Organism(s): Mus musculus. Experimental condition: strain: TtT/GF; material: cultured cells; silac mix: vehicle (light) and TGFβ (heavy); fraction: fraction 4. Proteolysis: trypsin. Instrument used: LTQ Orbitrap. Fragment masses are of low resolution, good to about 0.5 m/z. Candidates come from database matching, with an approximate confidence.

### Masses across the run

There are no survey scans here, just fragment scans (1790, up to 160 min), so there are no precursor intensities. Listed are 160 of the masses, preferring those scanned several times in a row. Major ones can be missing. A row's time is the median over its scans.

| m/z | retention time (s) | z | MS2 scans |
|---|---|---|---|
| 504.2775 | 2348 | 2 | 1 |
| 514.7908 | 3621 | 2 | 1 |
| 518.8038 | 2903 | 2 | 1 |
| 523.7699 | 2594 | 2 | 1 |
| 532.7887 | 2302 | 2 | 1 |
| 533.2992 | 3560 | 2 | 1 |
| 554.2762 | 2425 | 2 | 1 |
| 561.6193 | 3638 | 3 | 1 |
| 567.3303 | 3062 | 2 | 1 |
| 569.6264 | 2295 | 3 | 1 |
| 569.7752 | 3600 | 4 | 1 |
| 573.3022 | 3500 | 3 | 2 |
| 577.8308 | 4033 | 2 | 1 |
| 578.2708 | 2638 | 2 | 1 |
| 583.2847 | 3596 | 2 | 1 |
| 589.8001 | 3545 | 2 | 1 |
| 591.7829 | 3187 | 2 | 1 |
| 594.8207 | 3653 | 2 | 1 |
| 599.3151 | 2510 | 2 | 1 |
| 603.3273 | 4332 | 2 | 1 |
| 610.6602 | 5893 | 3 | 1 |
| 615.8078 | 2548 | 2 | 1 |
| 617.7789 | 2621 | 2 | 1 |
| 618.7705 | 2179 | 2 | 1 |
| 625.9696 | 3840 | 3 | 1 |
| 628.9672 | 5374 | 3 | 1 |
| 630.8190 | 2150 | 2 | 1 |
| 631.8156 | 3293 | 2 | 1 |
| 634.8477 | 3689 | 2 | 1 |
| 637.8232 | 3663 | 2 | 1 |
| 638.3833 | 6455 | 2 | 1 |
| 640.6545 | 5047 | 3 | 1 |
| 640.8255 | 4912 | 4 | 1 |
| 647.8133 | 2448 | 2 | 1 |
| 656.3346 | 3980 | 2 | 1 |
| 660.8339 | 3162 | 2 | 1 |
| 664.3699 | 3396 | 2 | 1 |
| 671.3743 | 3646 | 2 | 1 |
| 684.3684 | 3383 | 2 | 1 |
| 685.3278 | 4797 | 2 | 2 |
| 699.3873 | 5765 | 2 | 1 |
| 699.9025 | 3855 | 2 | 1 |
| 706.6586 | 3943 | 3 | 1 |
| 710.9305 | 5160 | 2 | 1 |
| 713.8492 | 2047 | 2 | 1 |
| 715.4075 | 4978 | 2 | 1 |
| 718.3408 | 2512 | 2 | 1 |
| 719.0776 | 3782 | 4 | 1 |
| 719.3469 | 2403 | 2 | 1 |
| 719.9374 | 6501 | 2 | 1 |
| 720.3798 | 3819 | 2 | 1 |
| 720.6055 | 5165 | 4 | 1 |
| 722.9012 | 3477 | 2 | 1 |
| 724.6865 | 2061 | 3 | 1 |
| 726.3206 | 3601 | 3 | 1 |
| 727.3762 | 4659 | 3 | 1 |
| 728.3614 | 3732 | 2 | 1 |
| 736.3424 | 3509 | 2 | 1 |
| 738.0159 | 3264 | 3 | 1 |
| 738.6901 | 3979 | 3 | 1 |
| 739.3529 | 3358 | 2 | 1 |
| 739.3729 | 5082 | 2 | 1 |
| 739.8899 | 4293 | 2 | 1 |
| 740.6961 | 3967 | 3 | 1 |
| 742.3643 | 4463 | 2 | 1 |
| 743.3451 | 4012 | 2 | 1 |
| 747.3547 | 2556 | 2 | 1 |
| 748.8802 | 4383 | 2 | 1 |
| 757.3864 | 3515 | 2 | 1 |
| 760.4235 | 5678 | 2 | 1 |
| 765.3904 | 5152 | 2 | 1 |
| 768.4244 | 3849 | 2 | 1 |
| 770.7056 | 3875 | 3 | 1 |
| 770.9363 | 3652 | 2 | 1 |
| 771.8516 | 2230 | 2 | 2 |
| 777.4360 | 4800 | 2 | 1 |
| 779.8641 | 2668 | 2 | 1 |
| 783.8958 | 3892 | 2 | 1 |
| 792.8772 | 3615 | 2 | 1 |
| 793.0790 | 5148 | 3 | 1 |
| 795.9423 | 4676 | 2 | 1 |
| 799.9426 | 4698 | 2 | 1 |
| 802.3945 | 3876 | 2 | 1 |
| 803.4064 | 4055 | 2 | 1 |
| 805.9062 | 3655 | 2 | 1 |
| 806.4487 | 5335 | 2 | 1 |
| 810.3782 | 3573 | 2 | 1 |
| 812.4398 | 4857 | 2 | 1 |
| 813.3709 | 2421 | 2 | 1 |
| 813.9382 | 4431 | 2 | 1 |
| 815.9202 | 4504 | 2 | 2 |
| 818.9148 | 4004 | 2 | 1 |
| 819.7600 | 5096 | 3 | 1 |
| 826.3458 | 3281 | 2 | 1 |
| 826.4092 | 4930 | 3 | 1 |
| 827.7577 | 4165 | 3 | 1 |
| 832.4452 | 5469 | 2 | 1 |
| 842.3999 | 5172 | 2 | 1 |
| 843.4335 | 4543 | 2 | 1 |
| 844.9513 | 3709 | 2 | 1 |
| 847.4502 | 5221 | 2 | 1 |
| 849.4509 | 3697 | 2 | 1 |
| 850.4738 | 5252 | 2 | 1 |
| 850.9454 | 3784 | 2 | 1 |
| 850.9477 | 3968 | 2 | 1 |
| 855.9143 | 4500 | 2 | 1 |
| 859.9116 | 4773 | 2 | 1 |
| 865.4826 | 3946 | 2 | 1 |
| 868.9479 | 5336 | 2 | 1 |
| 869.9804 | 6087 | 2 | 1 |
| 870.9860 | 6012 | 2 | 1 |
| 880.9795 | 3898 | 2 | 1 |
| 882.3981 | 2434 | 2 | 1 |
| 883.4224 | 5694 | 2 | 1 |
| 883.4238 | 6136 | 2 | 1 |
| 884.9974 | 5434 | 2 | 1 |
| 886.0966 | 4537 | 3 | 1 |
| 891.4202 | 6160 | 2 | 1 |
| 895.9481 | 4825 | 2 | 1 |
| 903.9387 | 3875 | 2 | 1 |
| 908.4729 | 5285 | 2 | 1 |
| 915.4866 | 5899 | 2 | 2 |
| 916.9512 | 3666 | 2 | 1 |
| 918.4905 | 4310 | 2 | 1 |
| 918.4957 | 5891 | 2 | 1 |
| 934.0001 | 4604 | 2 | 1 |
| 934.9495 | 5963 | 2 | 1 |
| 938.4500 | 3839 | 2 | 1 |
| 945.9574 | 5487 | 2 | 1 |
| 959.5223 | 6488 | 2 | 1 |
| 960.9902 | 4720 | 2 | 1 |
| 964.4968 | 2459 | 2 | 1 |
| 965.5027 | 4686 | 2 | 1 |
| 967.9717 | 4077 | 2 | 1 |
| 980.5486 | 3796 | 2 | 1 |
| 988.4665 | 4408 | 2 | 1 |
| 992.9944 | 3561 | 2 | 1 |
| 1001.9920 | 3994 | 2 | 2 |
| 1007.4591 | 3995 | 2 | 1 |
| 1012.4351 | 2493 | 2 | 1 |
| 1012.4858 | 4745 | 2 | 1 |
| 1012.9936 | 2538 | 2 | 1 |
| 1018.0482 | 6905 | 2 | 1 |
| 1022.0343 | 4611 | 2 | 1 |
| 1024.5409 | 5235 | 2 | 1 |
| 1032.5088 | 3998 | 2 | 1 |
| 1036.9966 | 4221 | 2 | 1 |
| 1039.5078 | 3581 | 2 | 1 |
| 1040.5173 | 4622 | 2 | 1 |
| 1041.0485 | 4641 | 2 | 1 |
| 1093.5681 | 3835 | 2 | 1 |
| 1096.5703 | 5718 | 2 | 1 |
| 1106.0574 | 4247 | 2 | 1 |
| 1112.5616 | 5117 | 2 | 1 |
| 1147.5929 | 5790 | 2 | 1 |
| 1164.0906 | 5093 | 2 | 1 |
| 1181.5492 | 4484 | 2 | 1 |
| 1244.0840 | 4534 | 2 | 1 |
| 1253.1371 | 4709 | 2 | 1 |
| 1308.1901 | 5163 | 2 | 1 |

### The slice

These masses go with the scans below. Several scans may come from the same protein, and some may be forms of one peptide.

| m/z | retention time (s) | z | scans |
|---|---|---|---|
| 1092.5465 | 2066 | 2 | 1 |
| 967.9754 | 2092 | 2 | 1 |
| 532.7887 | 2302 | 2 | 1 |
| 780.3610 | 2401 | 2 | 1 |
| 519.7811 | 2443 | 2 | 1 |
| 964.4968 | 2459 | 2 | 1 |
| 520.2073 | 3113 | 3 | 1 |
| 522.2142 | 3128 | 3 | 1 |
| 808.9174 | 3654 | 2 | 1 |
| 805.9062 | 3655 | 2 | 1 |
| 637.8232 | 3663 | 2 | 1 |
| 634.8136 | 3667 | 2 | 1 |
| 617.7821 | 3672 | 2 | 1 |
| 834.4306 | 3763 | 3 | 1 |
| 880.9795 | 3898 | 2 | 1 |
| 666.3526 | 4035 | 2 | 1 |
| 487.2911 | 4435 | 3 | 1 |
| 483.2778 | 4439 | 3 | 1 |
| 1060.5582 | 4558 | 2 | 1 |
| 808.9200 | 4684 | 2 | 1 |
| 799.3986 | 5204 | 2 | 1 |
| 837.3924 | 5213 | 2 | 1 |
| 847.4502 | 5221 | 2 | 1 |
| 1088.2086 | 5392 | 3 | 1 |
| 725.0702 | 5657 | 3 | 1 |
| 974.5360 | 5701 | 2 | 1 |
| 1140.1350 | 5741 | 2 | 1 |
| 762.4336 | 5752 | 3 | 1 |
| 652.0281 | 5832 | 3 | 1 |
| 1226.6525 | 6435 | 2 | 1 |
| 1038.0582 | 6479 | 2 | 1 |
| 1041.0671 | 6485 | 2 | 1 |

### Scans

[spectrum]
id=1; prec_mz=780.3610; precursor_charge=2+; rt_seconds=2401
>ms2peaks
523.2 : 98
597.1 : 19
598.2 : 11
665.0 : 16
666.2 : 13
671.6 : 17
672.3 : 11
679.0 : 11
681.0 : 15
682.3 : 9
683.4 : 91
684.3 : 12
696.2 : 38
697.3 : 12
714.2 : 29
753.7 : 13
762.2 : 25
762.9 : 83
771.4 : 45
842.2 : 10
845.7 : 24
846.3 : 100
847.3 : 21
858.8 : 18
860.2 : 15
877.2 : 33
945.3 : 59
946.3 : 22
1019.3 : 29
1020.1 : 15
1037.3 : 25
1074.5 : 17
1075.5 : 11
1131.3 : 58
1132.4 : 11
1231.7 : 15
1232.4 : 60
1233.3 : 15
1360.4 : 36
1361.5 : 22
Fragment annotation: y5 = 523.2 | y6 +C[+57.0215] = 683.4 | y7 +Y = 846.3 | y8 +V = 945.3 | y9 +E = 1074.5 | y10 +G = 1131.3 | y11 +T = 1232.4 | y13 +GA = 1360.4 | y13²⁺ = 681.0 | b8 = 714.2 | b9 +Y = 877.2 | b10 +C[+57.0215] = 1037.3 | b7-H2O = 597.1 | b8-H2O = 696.2 | b9-NH3 = 860.2 | b10-H2O = 1019.3 | parent-H2O²⁺ = 771.4 | y6 isotope = 684.3 | b8-H2O isotope = 697.3 | y7 isotope = 847.3 | y8 isotope = 946.3 | y9 isotope = 1075.5 | y10 isotope = 1132.4 | y11 isotope = 1233.3 | y13 isotope = 1361.5
Likeliest peptide: AQGATGEVYC[+57.0215]PSGEK[+6.0201] - high, 99%
Protein: Probable E3 ubiquitin-protein ligase IRF2BPL (Irf2bpl, Q8K3X4)

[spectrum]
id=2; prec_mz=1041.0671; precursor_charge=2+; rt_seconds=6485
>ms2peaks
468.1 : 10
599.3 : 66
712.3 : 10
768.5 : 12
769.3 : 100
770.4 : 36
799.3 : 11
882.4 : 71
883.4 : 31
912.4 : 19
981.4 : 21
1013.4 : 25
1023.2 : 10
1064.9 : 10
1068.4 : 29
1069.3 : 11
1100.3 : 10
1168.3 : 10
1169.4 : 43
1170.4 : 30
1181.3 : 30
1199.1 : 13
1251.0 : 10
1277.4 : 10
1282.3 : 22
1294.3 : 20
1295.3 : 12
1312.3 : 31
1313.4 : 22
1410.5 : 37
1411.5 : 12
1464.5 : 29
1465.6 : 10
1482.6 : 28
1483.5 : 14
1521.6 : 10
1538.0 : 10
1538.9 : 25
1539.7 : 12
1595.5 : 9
Fragment annotation: y4 = 468.1 | y5 +M = 599.3 | y6 +L = 712.3 | y7 +G = 769.3 | y8 +L = 882.4 | y9 +V = 981.4 | y10 +S = 1068.4 | y11 +T = 1169.4 | y13 +QL = 1410.5 | y14 +Q = 1538.9 | b7 = 799.3 | b8 +L = 912.4 | b9 +T = 1013.4 | b10 +S = 1100.3 | b12 +VL = 1312.3 | b14 +GL = 1482.6 | y14-NH3 = 1521.6 | b11-H2O = 1181.3 | b14-H2O = 1464.5 | y7 isotope = 770.4 | y8 isotope = 883.4 | y10 isotope = 1069.3 | y11 isotope = 1170.4 | b12 isotope = 1313.4 | y13 isotope = 1411.5 | b14 isotope = 1483.5
Likeliest peptide: AQETLQQLTSVLGLMESVK[+6.0201] - high, 99%
Protein: Perilipin-3 (Plin3, Q9DBG5)

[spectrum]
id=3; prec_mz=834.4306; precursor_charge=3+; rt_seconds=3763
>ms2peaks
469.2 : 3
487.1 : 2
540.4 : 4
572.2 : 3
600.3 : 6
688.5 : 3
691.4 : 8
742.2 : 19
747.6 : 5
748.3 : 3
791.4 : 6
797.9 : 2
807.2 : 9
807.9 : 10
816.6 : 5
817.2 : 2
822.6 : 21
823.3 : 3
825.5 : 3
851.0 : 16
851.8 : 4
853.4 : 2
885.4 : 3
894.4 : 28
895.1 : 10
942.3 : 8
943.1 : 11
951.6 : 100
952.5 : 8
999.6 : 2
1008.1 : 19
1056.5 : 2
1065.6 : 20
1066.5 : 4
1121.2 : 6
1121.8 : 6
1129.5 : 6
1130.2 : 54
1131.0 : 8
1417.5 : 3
Fragment annotation: y6 = 688.5 | y10²⁺ = 540.4 | y13²⁺ +NST = 691.4 | y14²⁺ +T = 742.2 | y15²⁺ +M = 807.9 | y16²⁺ +S = 851.0 | y17²⁺ +S = 894.4 | y18²⁺ +N = 951.6 | y19²⁺ +I = 1008.1 | y20²⁺ +D = 1065.6 | y21²⁺ +E = 1130.2 | b4 = 487.1 | b5 +I = 600.3 | y20-H2O²⁺ = 1056.5 | y21-H2O²⁺ = 1121.2 | a5 = 572.2
Likeliest peptide: LEEDINSSMTNSTAASR[+6.0201]PPVTLR[+6.0201] - high, 99%
Protein: Poly(rC)-binding protein 1 (Pcbp1, P60335)

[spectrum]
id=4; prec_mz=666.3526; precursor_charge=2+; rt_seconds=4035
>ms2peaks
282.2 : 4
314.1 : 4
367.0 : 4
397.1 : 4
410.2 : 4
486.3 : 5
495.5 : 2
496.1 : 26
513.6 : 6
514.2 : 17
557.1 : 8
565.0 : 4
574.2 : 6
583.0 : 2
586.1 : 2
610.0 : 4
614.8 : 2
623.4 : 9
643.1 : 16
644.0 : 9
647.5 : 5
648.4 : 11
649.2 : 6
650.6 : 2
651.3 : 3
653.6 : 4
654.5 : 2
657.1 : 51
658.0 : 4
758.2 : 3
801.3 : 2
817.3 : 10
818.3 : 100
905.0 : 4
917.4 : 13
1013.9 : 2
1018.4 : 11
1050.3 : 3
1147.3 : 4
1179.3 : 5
Fragment annotation: y2 +EK[+6.0201] = 282.2 | y3 +Q = 410.2 | y4 +F = 557.1 | y6 +FN = 818.3 | y7 +V = 917.4 | y8 +T = 1018.4 | y9 +E = 1147.3 | y9²⁺ = 574.2 | b3 +LAE = 314.1 | b5 +TV = 514.2 | b9 = 1050.3 | b10 +E = 1179.3 | y6-NH3 = 801.3 | b4-H2O = 397.1 | b5-H2O = 496.1 | b6-H2O = 643.1 | parent-H2O²⁺ = 657.1
Likeliest peptide: LAETVFNFQEK[+6.0201] - high, 99%
Protein: Cytoplasmic dynein 1 heavy chain 1 (Dync1h1, Q9JHU4)

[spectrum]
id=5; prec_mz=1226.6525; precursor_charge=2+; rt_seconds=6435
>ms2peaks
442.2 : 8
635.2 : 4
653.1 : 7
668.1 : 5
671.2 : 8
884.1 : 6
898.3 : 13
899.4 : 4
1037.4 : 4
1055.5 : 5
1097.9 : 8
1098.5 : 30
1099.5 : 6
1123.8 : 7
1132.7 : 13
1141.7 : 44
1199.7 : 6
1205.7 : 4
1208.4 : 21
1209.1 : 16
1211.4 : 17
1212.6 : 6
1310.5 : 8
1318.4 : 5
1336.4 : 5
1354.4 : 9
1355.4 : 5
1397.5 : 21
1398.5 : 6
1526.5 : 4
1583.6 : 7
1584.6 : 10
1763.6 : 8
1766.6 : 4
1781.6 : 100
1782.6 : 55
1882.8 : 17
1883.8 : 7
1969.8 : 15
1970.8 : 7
Fragment annotation: y4 = 442.2 | y6 +LI = 668.1 | y8 +TE = 898.3 | y10 +SI = 1098.5 | y11 +I = 1211.4 | y12 +V = 1310.5 | y13 +S = 1397.5 | y15 +GE = 1583.6 | y17 +PT = 1781.6 | y18 +T = 1882.8 | y19 +S = 1969.8 | y22²⁺ +PSQ = 1141.7 | b7 = 671.2 | b11 = 1055.5 | b14 +SVI = 1354.4 | y17-H2O = 1763.6 | b7-H2O = 653.1 | b11-H2O = 1037.4 | b14-H2O = 1336.4 | b18-H2O = 1766.6 | y8 isotope = 899.4 | y10 isotope = 1099.5 | y11 isotope = 1212.6 | b14 isotope = 1355.4 | y13 isotope = 1398.5 | y17 isotope = 1782.6 | y18 isotope = 1883.8 | y19 isotope = 1970.8
Likeliest peptide: LGPSQSTPTGESVISITELISAMK[+6.0201] - high, 99%
Protein: Mitochondrial proton/calcium exchanger protein (Letm1, Q9Z2I0)

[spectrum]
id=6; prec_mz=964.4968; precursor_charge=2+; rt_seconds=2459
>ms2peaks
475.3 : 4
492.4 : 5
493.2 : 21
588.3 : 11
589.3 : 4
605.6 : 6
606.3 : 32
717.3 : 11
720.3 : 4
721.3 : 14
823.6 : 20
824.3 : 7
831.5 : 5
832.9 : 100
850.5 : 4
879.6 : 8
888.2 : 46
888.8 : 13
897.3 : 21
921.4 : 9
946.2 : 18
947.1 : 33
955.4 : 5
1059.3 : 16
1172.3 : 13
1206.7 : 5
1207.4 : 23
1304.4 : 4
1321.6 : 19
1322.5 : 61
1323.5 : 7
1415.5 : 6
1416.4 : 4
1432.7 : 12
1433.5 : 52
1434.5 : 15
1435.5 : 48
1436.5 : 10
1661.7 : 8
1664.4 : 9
Fragment annotation: y4 = 493.2 | y5 +L = 606.3 | y7 +ED = 850.5 | y12 = 1433.5 | y12²⁺ = 717.3 | y14 +PK[+6.0201] = 1664.4 | y14²⁺ = 832.9 | y15²⁺ +E = 897.3 | b11 = 1322.5 | b12 +L = 1435.5 | b14 +PE = 1661.7 | b14²⁺ = 831.5 | y5-H2O = 588.3 | y12-H2O = 1415.5 | b11-H2O = 1304.4 | a8 = 921.4 | b6 or y6 = 721.3 | b15²⁺ or y15-H2O²⁺ = 888.2 | y10 or b10 = 1207.4 | parent-H2O²⁺ = 955.4 | b11 isotope = 1323.5 | y12 isotope = 1434.5 | b12 isotope = 1436.5
Likeliest peptide: K[+6.0201]EPK[+6.0201]PEPMEEDLPENK[+6.0201] - high, 99%
Protein: Stress-induced-phosphoprotein 1 (Stip1, Q60864)

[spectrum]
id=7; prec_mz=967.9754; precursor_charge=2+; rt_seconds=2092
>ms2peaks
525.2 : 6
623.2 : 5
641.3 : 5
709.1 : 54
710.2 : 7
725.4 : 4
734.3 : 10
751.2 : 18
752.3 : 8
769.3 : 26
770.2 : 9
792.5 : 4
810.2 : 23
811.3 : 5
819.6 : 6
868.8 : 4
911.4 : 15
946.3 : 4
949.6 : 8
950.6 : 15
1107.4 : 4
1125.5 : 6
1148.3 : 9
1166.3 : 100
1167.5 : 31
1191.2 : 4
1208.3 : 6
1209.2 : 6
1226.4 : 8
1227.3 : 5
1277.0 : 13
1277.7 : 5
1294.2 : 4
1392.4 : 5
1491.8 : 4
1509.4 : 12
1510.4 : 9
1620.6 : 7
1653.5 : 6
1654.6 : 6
Fragment annotation: y5 = 525.2 | y7 +PS = 709.1 | y8 +T = 810.2 | y9 +T = 911.4 | y12 +PSA = 1166.3 | y15 +SQQ = 1509.4 | y16²⁺ +Q = 819.6 | y17²⁺ +V = 868.8 | b6 = 641.3 | b7 +Q = 769.3 | b11 = 1125.5 | b12 +T = 1226.4 | b17 = 1653.5 | y12-H2O = 1148.3 | y16-NH3 = 1620.6 | b6-H2O = 623.2 | b7-H2O = 751.2 | b11-H2O = 1107.4 | b12-H2O = 1208.3 | b14-H2O = 1392.4 | y7 isotope = 710.2 | b7 isotope = 770.2 | y8 isotope = 811.3 | y12 isotope = 1167.5 | b12-H2O isotope = 1209.2 | b12 isotope = 1227.3 | y15 isotope = 1510.4 | b17 isotope = 1654.6
Likeliest peptide: TPVQSQQPSATTPSGADEK[+6.0201] - high, 99%
Protein: 26S proteasome non-ATPase regulatory subunit 2 (Psmd2, Q8VDM4)

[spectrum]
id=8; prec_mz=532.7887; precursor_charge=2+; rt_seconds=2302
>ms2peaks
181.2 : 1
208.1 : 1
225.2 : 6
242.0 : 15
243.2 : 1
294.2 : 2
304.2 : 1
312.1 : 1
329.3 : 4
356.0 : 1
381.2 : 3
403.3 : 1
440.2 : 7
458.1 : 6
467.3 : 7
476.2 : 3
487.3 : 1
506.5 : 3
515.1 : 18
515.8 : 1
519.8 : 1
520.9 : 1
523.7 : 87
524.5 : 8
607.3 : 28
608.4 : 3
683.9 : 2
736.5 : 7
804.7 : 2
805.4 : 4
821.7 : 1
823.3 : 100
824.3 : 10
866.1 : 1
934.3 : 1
Fragment annotation: y3 +SIR[+6.0201] = 381.2 | y5 +PE = 607.3 | y6 +E = 736.5 | y7 +S = 823.3 | y8²⁺ +Q = 476.2 | b2 +LQ = 242.0 | b3 +S = 329.3 | b4 +E = 458.1 | y7-H2O = 805.4 | y8-H2O²⁺ = 467.3 | b2-NH3 = 225.2 | b4-H2O = 440.2 | parent-H2O²⁺ = 523.7 | y5 isotope = 608.4 | y7 isotope = 824.3
Likeliest peptide: LQSEPESIR[+6.0201] - high, 99%
Protein: Clathrin light chain A (Clta, O08585)

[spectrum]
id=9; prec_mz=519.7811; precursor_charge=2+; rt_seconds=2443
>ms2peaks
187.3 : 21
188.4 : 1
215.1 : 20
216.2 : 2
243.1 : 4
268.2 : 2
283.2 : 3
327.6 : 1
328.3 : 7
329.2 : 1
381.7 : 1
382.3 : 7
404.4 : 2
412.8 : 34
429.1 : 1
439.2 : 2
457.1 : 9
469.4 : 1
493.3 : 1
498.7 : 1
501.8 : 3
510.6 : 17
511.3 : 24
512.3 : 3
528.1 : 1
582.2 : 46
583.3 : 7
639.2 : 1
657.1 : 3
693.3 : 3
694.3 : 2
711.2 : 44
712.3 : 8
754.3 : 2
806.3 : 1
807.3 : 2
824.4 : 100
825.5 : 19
Fragment annotation: y2 +SR[+6.0201] = 268.2 | y3 +N = 382.3 | y5 +AE = 582.2 | y6 +E = 711.2 | y7 +L = 824.4 | y7²⁺ = 412.8 | b2 +TL = 215.1 | b3 +L = 328.3 | b4 +E = 457.1 | b6 +AE = 657.1 | y6-H2O = 693.3 | b4-H2O = 439.2 | a2 = 187.3 | parent-H2O²⁺ = 510.6 | y5 isotope = 583.3 | y6 isotope = 712.3 | y7 isotope = 825.5
Likeliest peptide: TLLEAENSR[+6.0201] - high, 99%
Protein: Nestin (Nes, Q6P5H2)

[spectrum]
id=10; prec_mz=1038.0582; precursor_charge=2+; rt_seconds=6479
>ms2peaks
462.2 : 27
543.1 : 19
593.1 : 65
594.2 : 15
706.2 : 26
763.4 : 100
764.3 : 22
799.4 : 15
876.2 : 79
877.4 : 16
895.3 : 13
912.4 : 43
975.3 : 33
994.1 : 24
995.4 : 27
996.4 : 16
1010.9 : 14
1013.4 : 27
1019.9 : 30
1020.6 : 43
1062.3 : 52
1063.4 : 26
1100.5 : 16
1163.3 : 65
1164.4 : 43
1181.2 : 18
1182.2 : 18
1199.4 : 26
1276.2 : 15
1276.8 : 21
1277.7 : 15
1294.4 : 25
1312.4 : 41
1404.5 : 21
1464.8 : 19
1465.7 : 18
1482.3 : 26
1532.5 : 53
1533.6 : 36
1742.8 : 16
Relative to scan 2, the neutral mass is about 6.02 Da lighter. The peaks in common include scan 2's b7, b8, b9, b10, b12 and b14. Shifted by that mass: scan 2's y4 to 462.2, y5 to 593.1, y6 to 706.2, y7 to 763.4, y8 to 876.2.
Fragment annotation: y4 = 462.2 | y5 +M = 593.1 | y6 +L = 706.2 | y7 +G = 763.4 | y8 +L = 876.2 | y9 +V = 975.3 | y10 +S = 1062.3 | y11 +T = 1163.3 | y12 +L = 1276.8 | y13 +Q = 1404.5 | y14 +Q = 1532.5 | b5 = 543.1 | b7 +QQ = 799.4 | b8 +L = 912.4 | b9 +T = 1013.4 | b10 +S = 1100.5 | b11 +V = 1199.4 | b12 +L = 1312.4 | b14 +GL = 1482.3 | b16 +ME = 1742.8 | b8-NH3 = 895.3 | b9-H2O = 995.4 | b11-H2O = 1181.2 | b12-H2O = 1294.4 | b14-H2O = 1464.8 | y5 isotope = 594.2 | y7 isotope = 764.3 | b9-H2O isotope = 996.4 | y10 isotope = 1063.4 | y11 isotope = 1164.4 | y12 isotope = 1277.7 | b14-H2O isotope = 1465.7 | y14 isotope = 1533.6
Likeliest peptide: AQETLQQLTSVLGLMESVK - high, 99%
Protein: Perilipin-3 (Plin3, Q9DBG5)

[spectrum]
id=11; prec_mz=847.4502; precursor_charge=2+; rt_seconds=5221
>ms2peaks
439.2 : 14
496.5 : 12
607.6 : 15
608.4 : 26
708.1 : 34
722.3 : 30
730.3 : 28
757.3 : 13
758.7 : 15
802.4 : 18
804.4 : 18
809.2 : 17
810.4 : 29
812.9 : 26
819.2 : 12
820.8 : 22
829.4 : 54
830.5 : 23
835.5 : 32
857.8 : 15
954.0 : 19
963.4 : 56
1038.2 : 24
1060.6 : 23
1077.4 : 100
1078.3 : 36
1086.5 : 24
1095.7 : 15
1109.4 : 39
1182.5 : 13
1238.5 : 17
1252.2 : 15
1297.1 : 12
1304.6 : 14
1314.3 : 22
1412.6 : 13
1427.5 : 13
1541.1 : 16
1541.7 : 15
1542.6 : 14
Fragment annotation: y6 = 608.4 | y8 +MA = 810.4 | y11 +AEV = 1109.4 | b12 = 1086.5 | b16 = 1412.6 | b17 +E = 1541.7 | b14-H2O = 1238.5 | a9 = 757.3 | b17 isotope = 1542.6
Likeliest peptide: SGAAQGLAEVMAGLGVEK[+6.0201] - low, 50%
Protein: Stalled ribosome sensor GCN1 (Gcn1, E9PVA8), if the peptide is right

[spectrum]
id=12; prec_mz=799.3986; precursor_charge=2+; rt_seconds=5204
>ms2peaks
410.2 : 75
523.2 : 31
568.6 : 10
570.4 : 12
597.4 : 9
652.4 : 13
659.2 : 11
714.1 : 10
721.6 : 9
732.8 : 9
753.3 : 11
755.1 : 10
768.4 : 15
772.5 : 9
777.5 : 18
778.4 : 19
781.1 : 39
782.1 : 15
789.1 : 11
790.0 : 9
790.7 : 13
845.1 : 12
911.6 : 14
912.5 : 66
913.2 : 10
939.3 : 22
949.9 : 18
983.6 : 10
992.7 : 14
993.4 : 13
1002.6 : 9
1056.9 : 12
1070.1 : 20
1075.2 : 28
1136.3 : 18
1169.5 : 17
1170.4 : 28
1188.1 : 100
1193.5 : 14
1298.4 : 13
Fragment annotation: y3 +PC[+57.0215]K[+6.0201] = 410.2 | y4 +L = 523.2 | y5 +E = 652.4 | y6 +T = 753.3 | y7 +W = 939.3 | y9 +VM = 1169.5 | y10 +E = 1298.4 | b5 = 659.2 | b6 +W = 845.1 | b8 +TE = 1075.2 | b9 +L = 1188.1 | b9-H2O = 1170.4
Likeliest peptide: LWEVMWTELPC[+57.0215]K[+6.0201] - high, 99%
Protein: TBC1 domain family member 15 (Tbc1d15, Q9CXF4)

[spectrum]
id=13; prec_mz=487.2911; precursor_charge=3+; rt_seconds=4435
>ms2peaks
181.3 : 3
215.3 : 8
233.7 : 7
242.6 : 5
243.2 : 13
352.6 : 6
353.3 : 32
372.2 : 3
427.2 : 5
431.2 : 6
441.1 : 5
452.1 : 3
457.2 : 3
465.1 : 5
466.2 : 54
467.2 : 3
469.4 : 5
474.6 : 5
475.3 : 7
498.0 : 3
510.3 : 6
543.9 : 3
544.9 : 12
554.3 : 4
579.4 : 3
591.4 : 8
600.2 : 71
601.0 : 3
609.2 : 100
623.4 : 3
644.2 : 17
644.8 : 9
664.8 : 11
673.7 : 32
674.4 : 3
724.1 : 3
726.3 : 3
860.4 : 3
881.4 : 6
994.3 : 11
Fragment annotation: y3 +TAR[+6.0201] = 353.3 | y4 +L = 466.2 | y4²⁺ = 233.7 | y5 +L = 579.4 | y6 +F = 726.3 | y9²⁺ +IK[+6.0201]D = 544.9 | y10²⁺ +E = 609.2 | y11²⁺ +E = 673.7 | b3 +IEE = 372.2 | b7 = 881.4 | b7²⁺ = 441.1 | b8 +L = 994.3 | b9²⁺ +L = 554.3 | y10-H2O²⁺ = 600.2 | y11-H2O²⁺ = 664.8 | a5 = 591.4 | b2 or b4²⁺ = 243.2
Likeliest peptide: IEEIK[+6.0201]DFLLTAR[+6.0201] - high, 99%
Protein: Large ribosomal subunit protein eL38 (Rpl38, Q9JJI8)

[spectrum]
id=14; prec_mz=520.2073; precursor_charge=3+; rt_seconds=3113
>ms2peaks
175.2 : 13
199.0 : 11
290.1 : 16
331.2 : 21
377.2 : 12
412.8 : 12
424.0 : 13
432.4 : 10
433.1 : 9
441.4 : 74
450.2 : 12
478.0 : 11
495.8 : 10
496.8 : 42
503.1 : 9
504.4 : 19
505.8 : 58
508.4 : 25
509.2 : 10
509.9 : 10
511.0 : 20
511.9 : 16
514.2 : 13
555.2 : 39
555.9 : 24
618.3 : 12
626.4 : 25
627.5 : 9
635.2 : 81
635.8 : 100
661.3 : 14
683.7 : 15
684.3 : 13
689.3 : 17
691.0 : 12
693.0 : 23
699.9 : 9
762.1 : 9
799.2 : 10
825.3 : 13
Fragment annotation: y1 +R = 175.2 | y3 +SD = 377.2 | y5 +HF = 661.3 | y6²⁺ +Y = 412.8 | y7²⁺ +G = 441.4 | y8²⁺ +E = 505.8 | y9²⁺ +V = 555.2 | y11²⁺ +EC[+57.0215] = 699.9 | b11²⁺ = 693.0 | y8-H2O²⁺ = 496.8 | y2 or b2 = 290.1 | b10-H2O²⁺ or y10-H2O²⁺ = 626.4 | b10²⁺ or y10²⁺ = 635.2 | parent-H2O³⁺ = 514.2
Likeliest peptide: C[+57.0215]EC[+57.0215]VEGYHFSDR - high, 99%
Protein: Nidogen-1 (Nid1, P10493)

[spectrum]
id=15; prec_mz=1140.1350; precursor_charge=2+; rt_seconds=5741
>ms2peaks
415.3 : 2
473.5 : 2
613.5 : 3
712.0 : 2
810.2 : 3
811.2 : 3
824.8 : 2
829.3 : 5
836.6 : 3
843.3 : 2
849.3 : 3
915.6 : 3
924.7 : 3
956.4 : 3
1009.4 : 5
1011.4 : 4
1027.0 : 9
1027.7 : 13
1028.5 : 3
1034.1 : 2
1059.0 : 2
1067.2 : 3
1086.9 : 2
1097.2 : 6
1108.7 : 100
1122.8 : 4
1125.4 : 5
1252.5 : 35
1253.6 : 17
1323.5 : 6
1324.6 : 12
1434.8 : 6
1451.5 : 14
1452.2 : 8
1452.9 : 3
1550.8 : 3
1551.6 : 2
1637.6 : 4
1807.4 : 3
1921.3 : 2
Fragment annotation: y8 = 843.3 | y10 +LA = 1027.7 | y13 +APQ = 1323.5 | y14 +Q = 1451.5 | y15 +V = 1550.8 | b9 = 956.4 | y14-NH3 = 1434.8 | b8-H2O = 810.2 | b8-NH3 = 811.2 | y12 or b12 = 1252.5 | y15 isotope = 1551.6
Likeliest peptide: NTLVTEAVQAPQLAAEAVNVIK - fairly high, 90%
Protein: H/ACA ribonucleoprotein complex subunit DKC1 (Dkc1, Q9ESX5)

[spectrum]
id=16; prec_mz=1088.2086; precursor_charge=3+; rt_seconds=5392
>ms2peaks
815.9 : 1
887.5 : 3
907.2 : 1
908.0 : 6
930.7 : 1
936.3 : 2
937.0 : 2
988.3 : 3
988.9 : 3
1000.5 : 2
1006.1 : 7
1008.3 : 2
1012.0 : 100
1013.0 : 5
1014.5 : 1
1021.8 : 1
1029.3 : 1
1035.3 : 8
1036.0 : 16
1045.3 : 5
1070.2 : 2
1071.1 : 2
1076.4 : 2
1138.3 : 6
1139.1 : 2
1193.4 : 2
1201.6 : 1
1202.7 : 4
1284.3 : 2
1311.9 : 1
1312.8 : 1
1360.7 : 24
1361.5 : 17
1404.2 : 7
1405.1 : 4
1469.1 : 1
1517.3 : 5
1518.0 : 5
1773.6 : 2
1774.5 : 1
Fragment annotation: y18²⁺ = 887.5 | y20²⁺ +SD = 988.9 | y21²⁺ +L = 1045.3 | y22²⁺ +W = 1138.3 | y26²⁺ = 1360.7 | y27²⁺ +S = 1404.2 | y29²⁺ +PE = 1517.3 | y29³⁺ = 1012.0 | b10 = 988.3 | y30³⁺ or y21-H2O²⁺ = 1036.0
Likeliest peptide: SAAPESPGYQWLSDGSGVFEIAEASGVR[+6.0201]PGTK[+6.0201] - fairly high, 90%
Protein: Heat shock protein 75 kDa, mitochondrial (Trap1, Q9CQN1)

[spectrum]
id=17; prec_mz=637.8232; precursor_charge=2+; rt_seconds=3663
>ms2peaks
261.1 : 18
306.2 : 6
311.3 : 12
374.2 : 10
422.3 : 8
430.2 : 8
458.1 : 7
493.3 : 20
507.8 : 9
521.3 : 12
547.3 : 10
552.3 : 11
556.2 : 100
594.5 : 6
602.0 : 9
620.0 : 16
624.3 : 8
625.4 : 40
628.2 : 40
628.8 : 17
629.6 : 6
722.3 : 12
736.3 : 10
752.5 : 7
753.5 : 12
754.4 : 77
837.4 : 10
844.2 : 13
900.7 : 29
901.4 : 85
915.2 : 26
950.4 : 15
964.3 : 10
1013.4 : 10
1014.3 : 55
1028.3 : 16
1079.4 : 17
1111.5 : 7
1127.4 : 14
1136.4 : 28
Fragment annotation: y3 +TGK[+6.0201] = 311.3 | y6 +GQE = 625.4 | y7 +E = 754.4 | y8 +F = 901.4 | y9 +L = 1014.3 | y9²⁺ = 507.8 | y10 +P = 1111.5 | y10²⁺ = 556.2 | b2 +YP = 261.1 | b3 +L = 374.2 | b4 +F = 521.3 | b8 = 964.3 | y4-H2O = 422.3 | y7-H2O = 736.3 | a4 = 493.3 | parent-H2O²⁺ = 628.8
Likeliest peptide: YPLFEGQETGK[+6.0201] - high, 99%
Protein: Glycine--tRNA ligase (Gars1, Q9CZD3)

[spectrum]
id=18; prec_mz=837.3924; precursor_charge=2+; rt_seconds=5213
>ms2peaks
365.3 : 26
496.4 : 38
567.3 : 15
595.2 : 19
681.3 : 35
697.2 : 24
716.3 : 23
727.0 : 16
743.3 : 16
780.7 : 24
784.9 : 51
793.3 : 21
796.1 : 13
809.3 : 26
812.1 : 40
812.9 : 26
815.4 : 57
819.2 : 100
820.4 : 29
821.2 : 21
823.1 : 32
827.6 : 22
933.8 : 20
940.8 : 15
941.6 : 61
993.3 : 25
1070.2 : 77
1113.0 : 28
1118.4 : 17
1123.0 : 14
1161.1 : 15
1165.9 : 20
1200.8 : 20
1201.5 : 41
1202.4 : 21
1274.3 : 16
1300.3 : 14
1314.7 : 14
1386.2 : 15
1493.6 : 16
Fragment annotation: y3 +LAR[+6.0201] = 365.3 | y4 +M = 496.4 | y5 +A = 567.3 | y6 +N = 681.3 | y7 +M = 812.1 | y8 +E = 941.6 | y9 +E = 1070.2 | y10 +M = 1201.5 | y11 +L = 1314.7 | y14²⁺ +GGG = 743.3 | b10 = 993.3 | b15 = 1493.6 | y15-H2O²⁺ = 784.9 | y7 isotope = 812.9 | y10 isotope = 1202.4
Likeliest peptide: STGGGLMEEMNAMLAR[+6.0201] - high, 99%
Protein: Vasodilator-stimulated phosphoprotein (Vasp, P70460)

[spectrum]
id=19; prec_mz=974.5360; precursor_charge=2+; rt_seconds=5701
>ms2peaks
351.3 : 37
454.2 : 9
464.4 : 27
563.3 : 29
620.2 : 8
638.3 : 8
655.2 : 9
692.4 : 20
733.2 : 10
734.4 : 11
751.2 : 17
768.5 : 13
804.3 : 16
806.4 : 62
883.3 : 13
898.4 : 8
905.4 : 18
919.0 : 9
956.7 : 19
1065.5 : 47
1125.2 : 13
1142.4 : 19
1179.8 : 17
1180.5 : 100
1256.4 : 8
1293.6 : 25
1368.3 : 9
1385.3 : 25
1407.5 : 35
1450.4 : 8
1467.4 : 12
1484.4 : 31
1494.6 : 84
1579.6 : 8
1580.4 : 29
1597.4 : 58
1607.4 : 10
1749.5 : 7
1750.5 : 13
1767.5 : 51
Fragment annotation: y3 +GIR[+6.0201] = 351.3 | y4 +I = 464.4 | y5 +V = 563.3 | y6 +E = 692.4 | y7 +N = 806.4 | y8 +V = 905.4 | y9 +C[+57.0215] = 1065.5 | y10 +D = 1180.5 | y11 +L = 1293.6 | y12 +N = 1407.5 | y13 +S = 1494.6 | y14 +I = 1607.4 | y14²⁺ = 804.3 | b4 = 454.2 | b6 +SN = 655.2 | b7 +L = 768.5 | b8 +D = 883.3 | b10 +C[+57.0215]V = 1142.4 | b11 +N = 1256.4 | b12 +E = 1385.3 | b13 +V = 1484.4 | b16 +IGI = 1767.5 | b6-NH3 = 638.3 | b7-NH3 = 751.2 | b14-H2O = 1579.6
Likeliest peptide: LNIISNLDC[+57.0215]VNEVIGIR[+6.0201] - high, 99%
Protein: Serine/threonine-protein phosphatase 2A 65 kDa regulatory subunit A alpha isoform (Ppp2r1a, Q76MZ3) (or a close relative)

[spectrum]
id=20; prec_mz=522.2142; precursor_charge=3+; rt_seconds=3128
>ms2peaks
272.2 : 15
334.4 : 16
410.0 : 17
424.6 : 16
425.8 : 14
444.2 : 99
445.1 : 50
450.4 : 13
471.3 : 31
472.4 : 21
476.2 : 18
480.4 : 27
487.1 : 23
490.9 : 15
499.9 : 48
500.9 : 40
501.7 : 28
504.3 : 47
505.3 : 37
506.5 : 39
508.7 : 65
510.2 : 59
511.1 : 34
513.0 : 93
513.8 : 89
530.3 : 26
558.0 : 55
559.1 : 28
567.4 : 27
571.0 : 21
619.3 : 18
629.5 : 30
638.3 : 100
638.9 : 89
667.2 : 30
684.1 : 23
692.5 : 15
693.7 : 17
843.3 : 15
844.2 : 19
Relative to scan 14, this peptide measures about 6.02 Da heavier. Shifted by that mass, divided by the ion's charge: that scan's y5 to 667.2, y7²⁺ to 444.2, y8²⁺ to 508.7, y9²⁺ to 558.0.
Fragment annotation: y4 = 530.3 | y5 +H = 667.2 | y5²⁺ = 334.4 | y7²⁺ +GY = 444.2 | y8²⁺ +E = 508.7 | y9²⁺ +V = 558.0 | y10²⁺ +C[+57.0215] = 638.3
Likeliest peptide: C[+57.0215]EC[+57.0215]VEGYHFSDR[+6.0201] - high, 99%
Protein: Nidogen-1 (Nid1, P10493)

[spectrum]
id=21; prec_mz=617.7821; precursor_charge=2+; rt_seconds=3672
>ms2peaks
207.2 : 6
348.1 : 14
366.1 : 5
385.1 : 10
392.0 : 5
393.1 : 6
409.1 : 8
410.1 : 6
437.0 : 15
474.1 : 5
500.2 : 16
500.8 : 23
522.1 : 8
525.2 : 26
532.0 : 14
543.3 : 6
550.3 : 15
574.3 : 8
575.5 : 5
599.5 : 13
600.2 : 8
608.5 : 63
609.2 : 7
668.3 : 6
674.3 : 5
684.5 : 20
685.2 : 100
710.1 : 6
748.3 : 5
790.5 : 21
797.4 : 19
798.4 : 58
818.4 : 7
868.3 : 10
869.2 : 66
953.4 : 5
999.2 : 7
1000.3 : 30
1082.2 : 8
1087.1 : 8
Fragment annotation: y4 = 525.2 | y5 +C[+57.0215] = 685.2 | y6 +L = 798.4 | y7 +A = 869.2 | y8 +M = 1000.3 | y8²⁺ = 500.8 | b3 +FSM = 366.1 | b4 +A = 437.0 | b5 +L = 550.3 | b6 +C[+57.0215] = 710.1 | b8 +DQ = 953.4 | b9 +E = 1082.2 | y3-H2O = 392.0 | y3-NH3 = 393.1 | y5-NH3 = 668.3 | b3-H2O = 348.1 | b5-H2O = 532.0 | a2 = 207.2 | a4 = 409.1 | a5 = 522.1 | parent-H2O²⁺ = 608.5
Likeliest peptide: FSMALC[+57.0215]DQEK[+6.0201] - high, 99%
Protein: Cytosolic phospholipase A2 (Pla2g4a, P47713)

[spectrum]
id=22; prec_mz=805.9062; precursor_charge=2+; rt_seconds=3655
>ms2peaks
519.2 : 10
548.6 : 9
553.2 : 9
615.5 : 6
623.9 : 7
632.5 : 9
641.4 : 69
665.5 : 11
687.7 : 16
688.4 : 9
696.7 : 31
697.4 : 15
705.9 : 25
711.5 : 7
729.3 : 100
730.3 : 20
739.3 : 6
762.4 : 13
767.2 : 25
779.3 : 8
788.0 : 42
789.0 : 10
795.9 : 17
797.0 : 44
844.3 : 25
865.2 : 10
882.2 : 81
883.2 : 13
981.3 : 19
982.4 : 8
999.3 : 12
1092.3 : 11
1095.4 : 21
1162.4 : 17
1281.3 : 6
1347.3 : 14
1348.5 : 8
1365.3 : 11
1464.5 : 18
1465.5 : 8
Fragment annotation: y5 = 519.2 | y7 +PL = 729.3 | y8 +D = 844.3 | y9 +H = 981.3 | y10 +N = 1095.4 | y10²⁺ = 548.6 | y12²⁺ +GE = 641.4 | y13²⁺ +E = 705.9 | y14²⁺ +L = 762.4 | b7 = 767.2 | b8 +D = 882.2 | b10 +PL = 1092.3 | b13 +SSV = 1365.3 | b14 +V = 1464.5 | y13-H2O²⁺ = 696.7 | b8-NH3 = 865.2 | b11-NH3 = 1162.4 | a7 = 739.3 | parent-H2O²⁺ = 797.0 | y7 isotope = 730.3 | b8 isotope = 883.2 | y9 isotope = 982.4 | b14 isotope = 1465.5
Likeliest peptide: SLEGENHDPLSSVVK - high, 99%
Protein: Nestin (Nes, Q6P5H2)

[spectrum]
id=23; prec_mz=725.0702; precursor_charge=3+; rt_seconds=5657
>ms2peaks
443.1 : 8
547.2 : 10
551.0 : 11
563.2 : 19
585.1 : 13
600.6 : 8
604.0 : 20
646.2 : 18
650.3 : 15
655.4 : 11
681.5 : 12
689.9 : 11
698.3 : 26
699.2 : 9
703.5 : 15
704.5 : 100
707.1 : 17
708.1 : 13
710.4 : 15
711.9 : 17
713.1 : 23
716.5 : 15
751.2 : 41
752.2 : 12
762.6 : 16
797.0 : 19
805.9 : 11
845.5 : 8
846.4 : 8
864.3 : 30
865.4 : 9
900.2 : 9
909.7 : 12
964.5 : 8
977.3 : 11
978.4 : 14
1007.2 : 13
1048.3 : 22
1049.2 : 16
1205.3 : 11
Fragment annotation: y5 = 563.2 | y6 +S = 650.3 | y7 +T = 751.2 | y8 +L = 864.3 | y9 +I = 977.3 | y11²⁺ +QT = 604.0 | y13²⁺ +QA = 703.5 | y17²⁺ = 909.7 | b12²⁺ = 655.4 | b13²⁺ +L = 711.9 | b14²⁺ +T = 762.6 | b15²⁺ +S = 805.9 | b15-H2O²⁺ = 797.0 | b16-H2O²⁺ = 845.5 | y7 isotope = 752.2 | y8 isotope = 865.4
Likeliest peptide: NLQVALEQAQTILTSPEVGR[+6.0201] - fairly high, 90%
Protein: Nesprin-1 (Syne1, Q6ZWR6)

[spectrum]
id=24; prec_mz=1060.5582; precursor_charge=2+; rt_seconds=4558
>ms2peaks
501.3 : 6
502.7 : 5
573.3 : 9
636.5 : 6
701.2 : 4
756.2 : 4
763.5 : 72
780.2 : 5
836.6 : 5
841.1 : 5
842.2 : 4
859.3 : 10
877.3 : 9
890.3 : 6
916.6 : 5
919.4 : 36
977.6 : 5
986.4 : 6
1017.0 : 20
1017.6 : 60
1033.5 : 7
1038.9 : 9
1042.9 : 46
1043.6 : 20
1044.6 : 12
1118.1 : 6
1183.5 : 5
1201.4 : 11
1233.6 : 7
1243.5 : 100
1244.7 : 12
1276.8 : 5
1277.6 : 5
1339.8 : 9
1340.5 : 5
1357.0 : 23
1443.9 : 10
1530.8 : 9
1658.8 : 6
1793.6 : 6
Fragment annotation: y6 = 763.5 | y8 +GV = 919.4 | y12 = 1243.5 | y14 +SL = 1443.9 | y15 +S = 1530.8 | y17 +GA = 1658.8 | b9 = 877.3 | b13 = 1201.4 | b6-NH3 = 573.3 | b9-H2O = 859.3 | b13-H2O = 1183.5 | b15-NH3 = 1340.5 | y13-NH3 or b15-H2O = 1339.8
Likeliest peptide: QSVFGASSLPAGVGVPEQLDR[+6.0201] - fairly high, 90%
Protein: Inositol 1,4,5-trisphosphate-gated calcium channel ITPR3 (Itpr3, P70227)

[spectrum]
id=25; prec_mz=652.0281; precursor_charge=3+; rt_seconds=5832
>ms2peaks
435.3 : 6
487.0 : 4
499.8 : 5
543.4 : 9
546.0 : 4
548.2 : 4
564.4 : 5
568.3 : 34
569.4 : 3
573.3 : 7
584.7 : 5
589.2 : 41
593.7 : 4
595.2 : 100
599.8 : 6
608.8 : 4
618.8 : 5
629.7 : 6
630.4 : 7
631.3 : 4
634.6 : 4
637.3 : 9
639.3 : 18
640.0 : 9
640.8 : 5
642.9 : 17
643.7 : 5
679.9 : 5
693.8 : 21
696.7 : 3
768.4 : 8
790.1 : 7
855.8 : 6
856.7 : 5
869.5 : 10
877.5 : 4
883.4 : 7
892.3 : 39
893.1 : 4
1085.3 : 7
Fragment annotation: y5 = 568.3 | y6 +A = 639.3 | y7 +E = 768.4 | y8 +T = 869.5 | y10²⁺ +LL = 548.2 | y16²⁺ = 892.3 | y16³⁺ = 595.2 | b9²⁺ = 487.0 | b10²⁺ +L = 543.4 | b13²⁺ +TEA = 693.8 | y5 isotope = 569.4
Likeliest peptide: VAPDEHPILLTEAPLNPK - very low, 25%; VAPEEHPVLLTEAPLNPK - very low, 15%
More than one sequence is compatible with the scan.
Protein: Beta-actin-like protein 2 (Actbl2, Q8BFZ3), if the peptide is right

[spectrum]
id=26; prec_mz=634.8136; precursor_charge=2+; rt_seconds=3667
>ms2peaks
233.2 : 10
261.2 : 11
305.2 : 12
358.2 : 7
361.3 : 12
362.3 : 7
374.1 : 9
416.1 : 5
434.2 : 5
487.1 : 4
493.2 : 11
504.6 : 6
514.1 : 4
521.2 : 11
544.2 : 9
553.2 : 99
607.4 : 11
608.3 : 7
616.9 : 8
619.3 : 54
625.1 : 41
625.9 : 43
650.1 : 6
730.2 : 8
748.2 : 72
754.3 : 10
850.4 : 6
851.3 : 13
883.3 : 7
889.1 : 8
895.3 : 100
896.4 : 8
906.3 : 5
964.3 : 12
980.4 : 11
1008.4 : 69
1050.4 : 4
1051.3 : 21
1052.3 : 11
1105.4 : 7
Relative to scan 17, the neutral mass is about 6.02 Da lighter. Recurring here: scan 17's b2, b3, b4 and b8. Moved by the same mass: scan 17's y3 to 305.2, y6 to 619.3, y7 to 748.2, y8 to 895.3, y9 to 1008.4.
Fragment annotation: y3 +TGK = 305.2 | y4 +E = 434.2 | y6 +GQ = 619.3 | y7 +E = 748.2 | y8 +F = 895.3 | y9 +L = 1008.4 | y9²⁺ = 504.6 | y10²⁺ +P = 553.2 | b2 +YP = 261.2 | b3 +L = 374.1 | b4 +F = 521.2 | b5 +E = 650.1 | b8 +GQE = 964.3 | y4-H2O = 416.1 | y7-H2O = 730.2 | a2 = 233.2 | a4 = 493.2 | y5-H2O or y10-H2O²⁺ = 544.2 | parent-H2O²⁺ = 625.9 | y8 isotope = 896.4
Likeliest peptide: YPLFEGQETGK - high, 99%
Protein: Glycine--tRNA ligase (Gars1, Q9CZD3)

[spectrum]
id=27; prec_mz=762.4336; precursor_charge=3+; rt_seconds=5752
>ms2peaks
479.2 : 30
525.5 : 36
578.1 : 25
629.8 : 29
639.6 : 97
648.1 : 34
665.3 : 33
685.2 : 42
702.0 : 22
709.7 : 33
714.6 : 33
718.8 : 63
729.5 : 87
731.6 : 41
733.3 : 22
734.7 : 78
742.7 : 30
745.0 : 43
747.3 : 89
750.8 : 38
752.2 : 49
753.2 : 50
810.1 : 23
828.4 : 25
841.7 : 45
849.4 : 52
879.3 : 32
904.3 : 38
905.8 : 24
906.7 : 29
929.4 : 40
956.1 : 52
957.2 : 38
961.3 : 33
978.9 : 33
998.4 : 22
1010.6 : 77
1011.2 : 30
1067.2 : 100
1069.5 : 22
Fragment annotation: y4 = 479.2 | y5 +V = 578.1 | y8 +AEA = 849.4 | y12²⁺ = 629.8 | y13²⁺ +A = 665.3 | y14²⁺ +Q = 729.5 | y17²⁺ +EAV = 879.3 | y18²⁺ +T = 929.4 | y19²⁺ +V = 978.9 | b8 = 828.4 | b14²⁺ = 718.8 | b18²⁺ = 904.3 | b19²⁺ +N = 961.3 | b20²⁺ +V = 1010.6 | b21²⁺ +I = 1067.2 | b16-H2O²⁺ = 810.1
Likeliest peptide: NTLVTEAVQAPQLAAEAVNVIK[+6.0201] - fairly high, 90%
Protein: H/ACA ribonucleoprotein complex subunit DKC1 (Dkc1, Q9ESX5)

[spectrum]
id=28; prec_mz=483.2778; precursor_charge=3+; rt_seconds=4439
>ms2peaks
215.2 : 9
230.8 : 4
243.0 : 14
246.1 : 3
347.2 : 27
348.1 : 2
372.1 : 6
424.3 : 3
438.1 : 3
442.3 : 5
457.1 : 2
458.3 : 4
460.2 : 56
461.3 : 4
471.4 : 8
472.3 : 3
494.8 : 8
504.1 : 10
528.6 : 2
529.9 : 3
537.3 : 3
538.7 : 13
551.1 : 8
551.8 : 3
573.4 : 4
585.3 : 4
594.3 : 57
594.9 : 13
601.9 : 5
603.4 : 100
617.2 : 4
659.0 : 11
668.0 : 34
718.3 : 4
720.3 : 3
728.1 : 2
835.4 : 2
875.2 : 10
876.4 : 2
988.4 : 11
Against scan 13, the neutral mass is about 12.04 Da lighter. Shared peaks include that scan's b3. Shifted by that mass, divided by the ion's charge: that scan's y9²⁺ to 538.7, y10²⁺ to 603.4, y11²⁺ to 668.0.
Fragment annotation: y2 +AR = 246.1 | y3 +T = 347.2 | y4 +L = 460.2 | y5 +L = 573.4 | y6 +F = 720.3 | y7 +D = 835.4 | y9²⁺ +IK = 538.7 | y10²⁺ +E = 603.4 | y11²⁺ +E = 668.0 | b2 +IE = 243.0 | b3 +E = 372.1 | b7²⁺ = 438.1 | b8 +L = 988.4 | b8²⁺ = 494.8 | b10²⁺ +LT = 601.9 | y4-H2O = 442.3 | y10-H2O²⁺ = 594.3 | y11-H2O²⁺ = 659.0 | y4 isotope = 461.3
Likeliest peptide: IEEIKDFLLTAR - high, 99%
Protein: Large ribosomal subunit protein eL38 (Rpl38, Q9JJI8)

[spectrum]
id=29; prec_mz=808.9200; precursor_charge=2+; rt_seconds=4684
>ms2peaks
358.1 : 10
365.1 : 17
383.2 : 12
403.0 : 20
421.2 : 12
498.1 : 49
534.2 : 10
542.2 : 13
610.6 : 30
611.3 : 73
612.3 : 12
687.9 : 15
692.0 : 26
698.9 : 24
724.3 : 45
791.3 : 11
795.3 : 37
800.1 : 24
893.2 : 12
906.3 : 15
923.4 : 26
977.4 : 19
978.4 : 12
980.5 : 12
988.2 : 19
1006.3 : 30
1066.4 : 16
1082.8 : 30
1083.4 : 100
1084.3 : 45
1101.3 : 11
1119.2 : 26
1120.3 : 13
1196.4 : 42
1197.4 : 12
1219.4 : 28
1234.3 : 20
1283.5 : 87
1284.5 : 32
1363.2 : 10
Fragment annotation: y3 +ETK[+6.0201] = 383.2 | y4 +D = 498.1 | y5 +L = 611.3 | y6 +I = 724.3 | y7 +A = 795.3 | y8 +Q = 923.4 | y9 +C[+57.0215] = 1083.4 | y9²⁺ = 542.2 | y10 +L = 1196.4 | y11 +S = 1283.5 | y12²⁺ +I = 698.9 | b4 = 421.2 | b5 +L = 534.2 | b8 +C[+57.0215]QA = 893.2 | b9 +I = 1006.3 | b11 +LD = 1234.3 | y3-H2O = 365.1 | y8-NH3 = 906.3 | y9-NH3 = 1066.4 | b4-H2O = 403.0 | y5 isotope = 612.3 | y9 isotope = 1084.3 | y10 isotope = 1197.4 | y11 isotope = 1284.5
Likeliest peptide: YGISLC[+57.0215]QAILDETK[+6.0201] - high, 99%
Protein: Annexin A1 (Anxa1, P10107)

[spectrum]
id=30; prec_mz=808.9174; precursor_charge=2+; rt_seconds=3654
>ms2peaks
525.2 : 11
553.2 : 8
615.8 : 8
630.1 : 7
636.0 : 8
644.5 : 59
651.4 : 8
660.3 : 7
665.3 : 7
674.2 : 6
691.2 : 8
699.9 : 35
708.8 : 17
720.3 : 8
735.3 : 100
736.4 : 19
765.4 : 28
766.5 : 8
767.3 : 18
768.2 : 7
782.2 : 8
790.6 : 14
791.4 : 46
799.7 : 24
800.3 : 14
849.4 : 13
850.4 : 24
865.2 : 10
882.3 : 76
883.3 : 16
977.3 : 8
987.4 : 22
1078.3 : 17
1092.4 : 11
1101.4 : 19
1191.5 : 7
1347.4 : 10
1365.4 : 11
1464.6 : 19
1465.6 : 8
Compared with scan 22, this peptide measures about 6.02 Da heavier. The peaks in common include scan 22's b7, b8, b10, b13 and b14. Shifted by that mass: that scan's y5 to 525.2, y7 to 735.3, y8 to 850.4, y9 to 987.4, y10 to 1101.4.
Fragment annotation: y5 = 525.2 | y7 +PL = 735.3 | y8 +D = 850.4 | y9 +H = 987.4 | y10 +N = 1101.4 | y11²⁺ +E = 615.8 | y12²⁺ +G = 644.5 | y13²⁺ +E = 708.8 | y14²⁺ +L = 765.4 | b6 = 630.1 | b7 +H = 767.3 | b8 +D = 882.3 | b10 +PL = 1092.4 | b13 +SSV = 1365.4 | b14 +V = 1464.6 | y13-H2O²⁺ = 699.9 | b8-NH3 = 865.2 | parent-H2O²⁺ = 799.7 | y7 isotope = 736.4 | b7 isotope = 768.2 | b8 isotope = 883.3 | b14 isotope = 1465.6
Likeliest peptide: SLEGENHDPLSSVVK[+6.0201] - high, 99%
Protein: Nestin (Nes, Q6P5H2)

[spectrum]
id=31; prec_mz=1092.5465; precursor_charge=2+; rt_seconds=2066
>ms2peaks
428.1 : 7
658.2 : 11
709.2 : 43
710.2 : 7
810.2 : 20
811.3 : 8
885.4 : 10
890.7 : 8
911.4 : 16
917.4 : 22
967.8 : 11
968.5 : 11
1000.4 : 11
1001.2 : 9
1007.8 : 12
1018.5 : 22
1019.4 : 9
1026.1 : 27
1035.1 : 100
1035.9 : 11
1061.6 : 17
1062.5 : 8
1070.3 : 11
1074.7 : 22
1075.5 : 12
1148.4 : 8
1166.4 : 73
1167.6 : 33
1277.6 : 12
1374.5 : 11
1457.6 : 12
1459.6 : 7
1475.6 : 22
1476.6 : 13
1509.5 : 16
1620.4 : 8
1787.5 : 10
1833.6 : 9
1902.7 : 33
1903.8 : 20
Compared with scan 7, the neutral mass is about 249.14 Da heavier. Shared peaks include that scan's y7, y8, y9, y12 and y15. Moved by the same mass: scan 7's b7 to 1018.5 (b9 here), b11 to 1374.5 (b13 here), b12 to 1475.6 (b14 here), b17 to 1902.7 (b19 here).
Fragment annotation: y7 = 709.2 | y8 +T = 810.2 | y9 +T = 911.4 | y12 +PSA = 1166.4 | y15 +SQQ = 1509.5 | y18 +PVQ = 1833.6 | y18²⁺ = 917.4 | y19²⁺ +T = 967.8 | y20²⁺ +K[+6.0201] = 1035.1 | b9 = 1018.5 | b13 = 1374.5 | b14 +T = 1475.6 | b18 = 1787.5 | b19 +D = 1902.7 | y12-H2O = 1148.4 | y20-H2O²⁺ = 1026.1 | b6-NH3 = 658.2 | b9-H2O = 1000.4 | b14-H2O = 1457.6 | y7 isotope = 710.2 | y8 isotope = 811.3 | b9 isotope = 1019.4 | y12 isotope = 1167.6 | b14 isotope = 1476.6 | b19 isotope = 1903.8
Likeliest peptide: DK[+6.0201]TPVQSQQPSATTPSGADEK[+6.0201] - high, 99%
Protein: 26S proteasome non-ATPase regulatory subunit 2 (Psmd2, Q8VDM4)

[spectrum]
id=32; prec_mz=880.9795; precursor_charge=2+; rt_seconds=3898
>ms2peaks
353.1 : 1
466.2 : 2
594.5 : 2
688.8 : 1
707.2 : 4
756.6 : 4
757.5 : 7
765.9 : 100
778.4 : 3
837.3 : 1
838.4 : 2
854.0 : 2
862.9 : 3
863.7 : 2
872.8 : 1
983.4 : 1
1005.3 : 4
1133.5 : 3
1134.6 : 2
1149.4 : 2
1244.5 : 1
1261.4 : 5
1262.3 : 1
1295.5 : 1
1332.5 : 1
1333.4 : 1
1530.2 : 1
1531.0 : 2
Fragment annotation: y3 +AEK[+6.0201] = 353.1 | y4 +L = 466.2 | y6 +LQ = 707.2 | y7 +A = 778.4 | y9 +NL = 1005.3 | y10 +Q = 1133.5 | y11 +Q = 1261.4 | y14²⁺ +PTA = 765.9 | b9 = 983.4 | b12 +ALQ = 1295.5 | y14-H2O²⁺ = 756.6 | y10 isotope = 1134.6 | y11 isotope = 1262.3
Likeliest peptide: TEPTAQQNLALQLAEK[+6.0201] - high, 99%
Protein: Eukaryotic translation initiation factor 3 subunit C (Eif3c, Q8R1B4)

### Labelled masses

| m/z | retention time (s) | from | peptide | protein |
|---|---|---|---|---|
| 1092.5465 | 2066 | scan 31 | DK[+6.0201]TPVQSQQPSATTPSGADEK[+6.0201] | Psmd2 |
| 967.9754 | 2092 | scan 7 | TPVQSQQPSATTPSGADEK[+6.0201] | Psmd2 |
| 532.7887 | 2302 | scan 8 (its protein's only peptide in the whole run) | LQSEPESIR[+6.0201] | Clta (rests on one peptide) |
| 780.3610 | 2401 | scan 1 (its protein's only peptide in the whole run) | AQGATGEVYC[+57.0215]PSGEK[+6.0201] | Irf2bpl (rests on one peptide) |
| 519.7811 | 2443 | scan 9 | TLLEAENSR[+6.0201] | Nes |
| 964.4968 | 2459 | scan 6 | K[+6.0201]EPK[+6.0201]PEPMEEDLPENK[+6.0201] | Stip1 |
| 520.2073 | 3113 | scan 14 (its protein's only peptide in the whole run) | C[+57.0215]EC[+57.0215]VEGYHFSDR | Nid1 (rests on one peptide) |
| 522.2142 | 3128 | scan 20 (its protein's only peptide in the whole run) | C[+57.0215]EC[+57.0215]VEGYHFSDR[+6.0201] | Nid1 (rests on one peptide) |
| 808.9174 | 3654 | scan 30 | SLEGENHDPLSSVVK[+6.0201] | Nes |
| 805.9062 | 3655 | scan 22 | SLEGENHDPLSSVVK | Nes |
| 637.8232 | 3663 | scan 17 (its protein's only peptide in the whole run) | YPLFEGQETGK[+6.0201] | Gars1 (rests on one peptide) |
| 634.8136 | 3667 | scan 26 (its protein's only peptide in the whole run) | YPLFEGQETGK | Gars1 (rests on one peptide) |
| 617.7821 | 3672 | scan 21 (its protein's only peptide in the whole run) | FSMALC[+57.0215]DQEK[+6.0201] | Pla2g4a (rests on one peptide) |
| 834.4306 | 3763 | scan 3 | LEEDINSSMTNSTAASR[+6.0201]PPVTLR[+6.0201] | Pcbp1 |
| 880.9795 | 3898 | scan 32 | TEPTAQQNLALQLAEK[+6.0201] | Eif3c |
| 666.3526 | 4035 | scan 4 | LAETVFNFQEK[+6.0201] | Dync1h1 |
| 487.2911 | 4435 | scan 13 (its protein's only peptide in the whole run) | IEEIK[+6.0201]DFLLTAR[+6.0201] | Rpl38 (rests on one peptide) |
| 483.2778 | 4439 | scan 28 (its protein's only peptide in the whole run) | IEEIKDFLLTAR | Rpl38 (rests on one peptide) |
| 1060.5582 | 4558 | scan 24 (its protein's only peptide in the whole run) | QSVFGASSLPAGVGVPEQLDR[+6.0201] | Itpr3 (rests on one peptide) |
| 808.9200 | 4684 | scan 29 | YGISLC[+57.0215]QAILDETK[+6.0201] | Anxa1 |
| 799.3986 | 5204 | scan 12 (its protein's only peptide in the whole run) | LWEVMWTELPC[+57.0215]K[+6.0201] | Tbc1d15 (rests on one peptide) |
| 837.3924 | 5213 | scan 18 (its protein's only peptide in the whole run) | STGGGLMEEMNAMLAR[+6.0201] | Vasp (rests on one peptide) |
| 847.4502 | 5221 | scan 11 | SGAAQGLAEVMAGLGVEK[+6.0201] (uncertain) | Gcn1, if the peptide is right |
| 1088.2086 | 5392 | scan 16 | SAAPESPGYQWLSDGSGVFEIAEASGVR[+6.0201]PGTK[+6.0201] | Trap1 |
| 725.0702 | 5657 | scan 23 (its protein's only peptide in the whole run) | NLQVALEQAQTILTSPEVGR[+6.0201] | Syne1 (rests on one peptide) |
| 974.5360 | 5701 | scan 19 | LNIISNLDC[+57.0215]VNEVIGIR[+6.0201] | Ppp2r1a (or a close relative) |
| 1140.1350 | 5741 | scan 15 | NTLVTEAVQAPQLAAEAVNVIK | Dkc1 |
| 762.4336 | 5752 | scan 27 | NTLVTEAVQAPQLAAEAVNVIK[+6.0201] | Dkc1 |
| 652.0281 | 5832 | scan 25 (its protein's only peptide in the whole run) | VAPDEHPILLTEAPLNPK (only a guess) | Actbl2, if the peptide is right (rests on one peptide) |
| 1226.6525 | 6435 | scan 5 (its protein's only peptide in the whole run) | LGPSQSTPTGESVISITELISAMK[+6.0201] | Letm1 (rests on one peptide) |
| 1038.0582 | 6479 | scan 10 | AQETLQQLTSVLGLMESVK | Plin3 |
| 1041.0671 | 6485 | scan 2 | AQETLQQLTSVLGLMESVK[+6.0201] | Plin3 |

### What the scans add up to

- Scans 7 and 31: 2 peptides of 26S proteasome non-ATPase regulatory subunit 2 (Psmd2, Q8VDM4). These scans cover residues 7-27 of its 908 residues.
- Scans 9, 22 and 30: 2 peptides of Nestin (Nes, Q6P5H2). These scans cover residues 305-313 and 977-991 of its 1864 residues.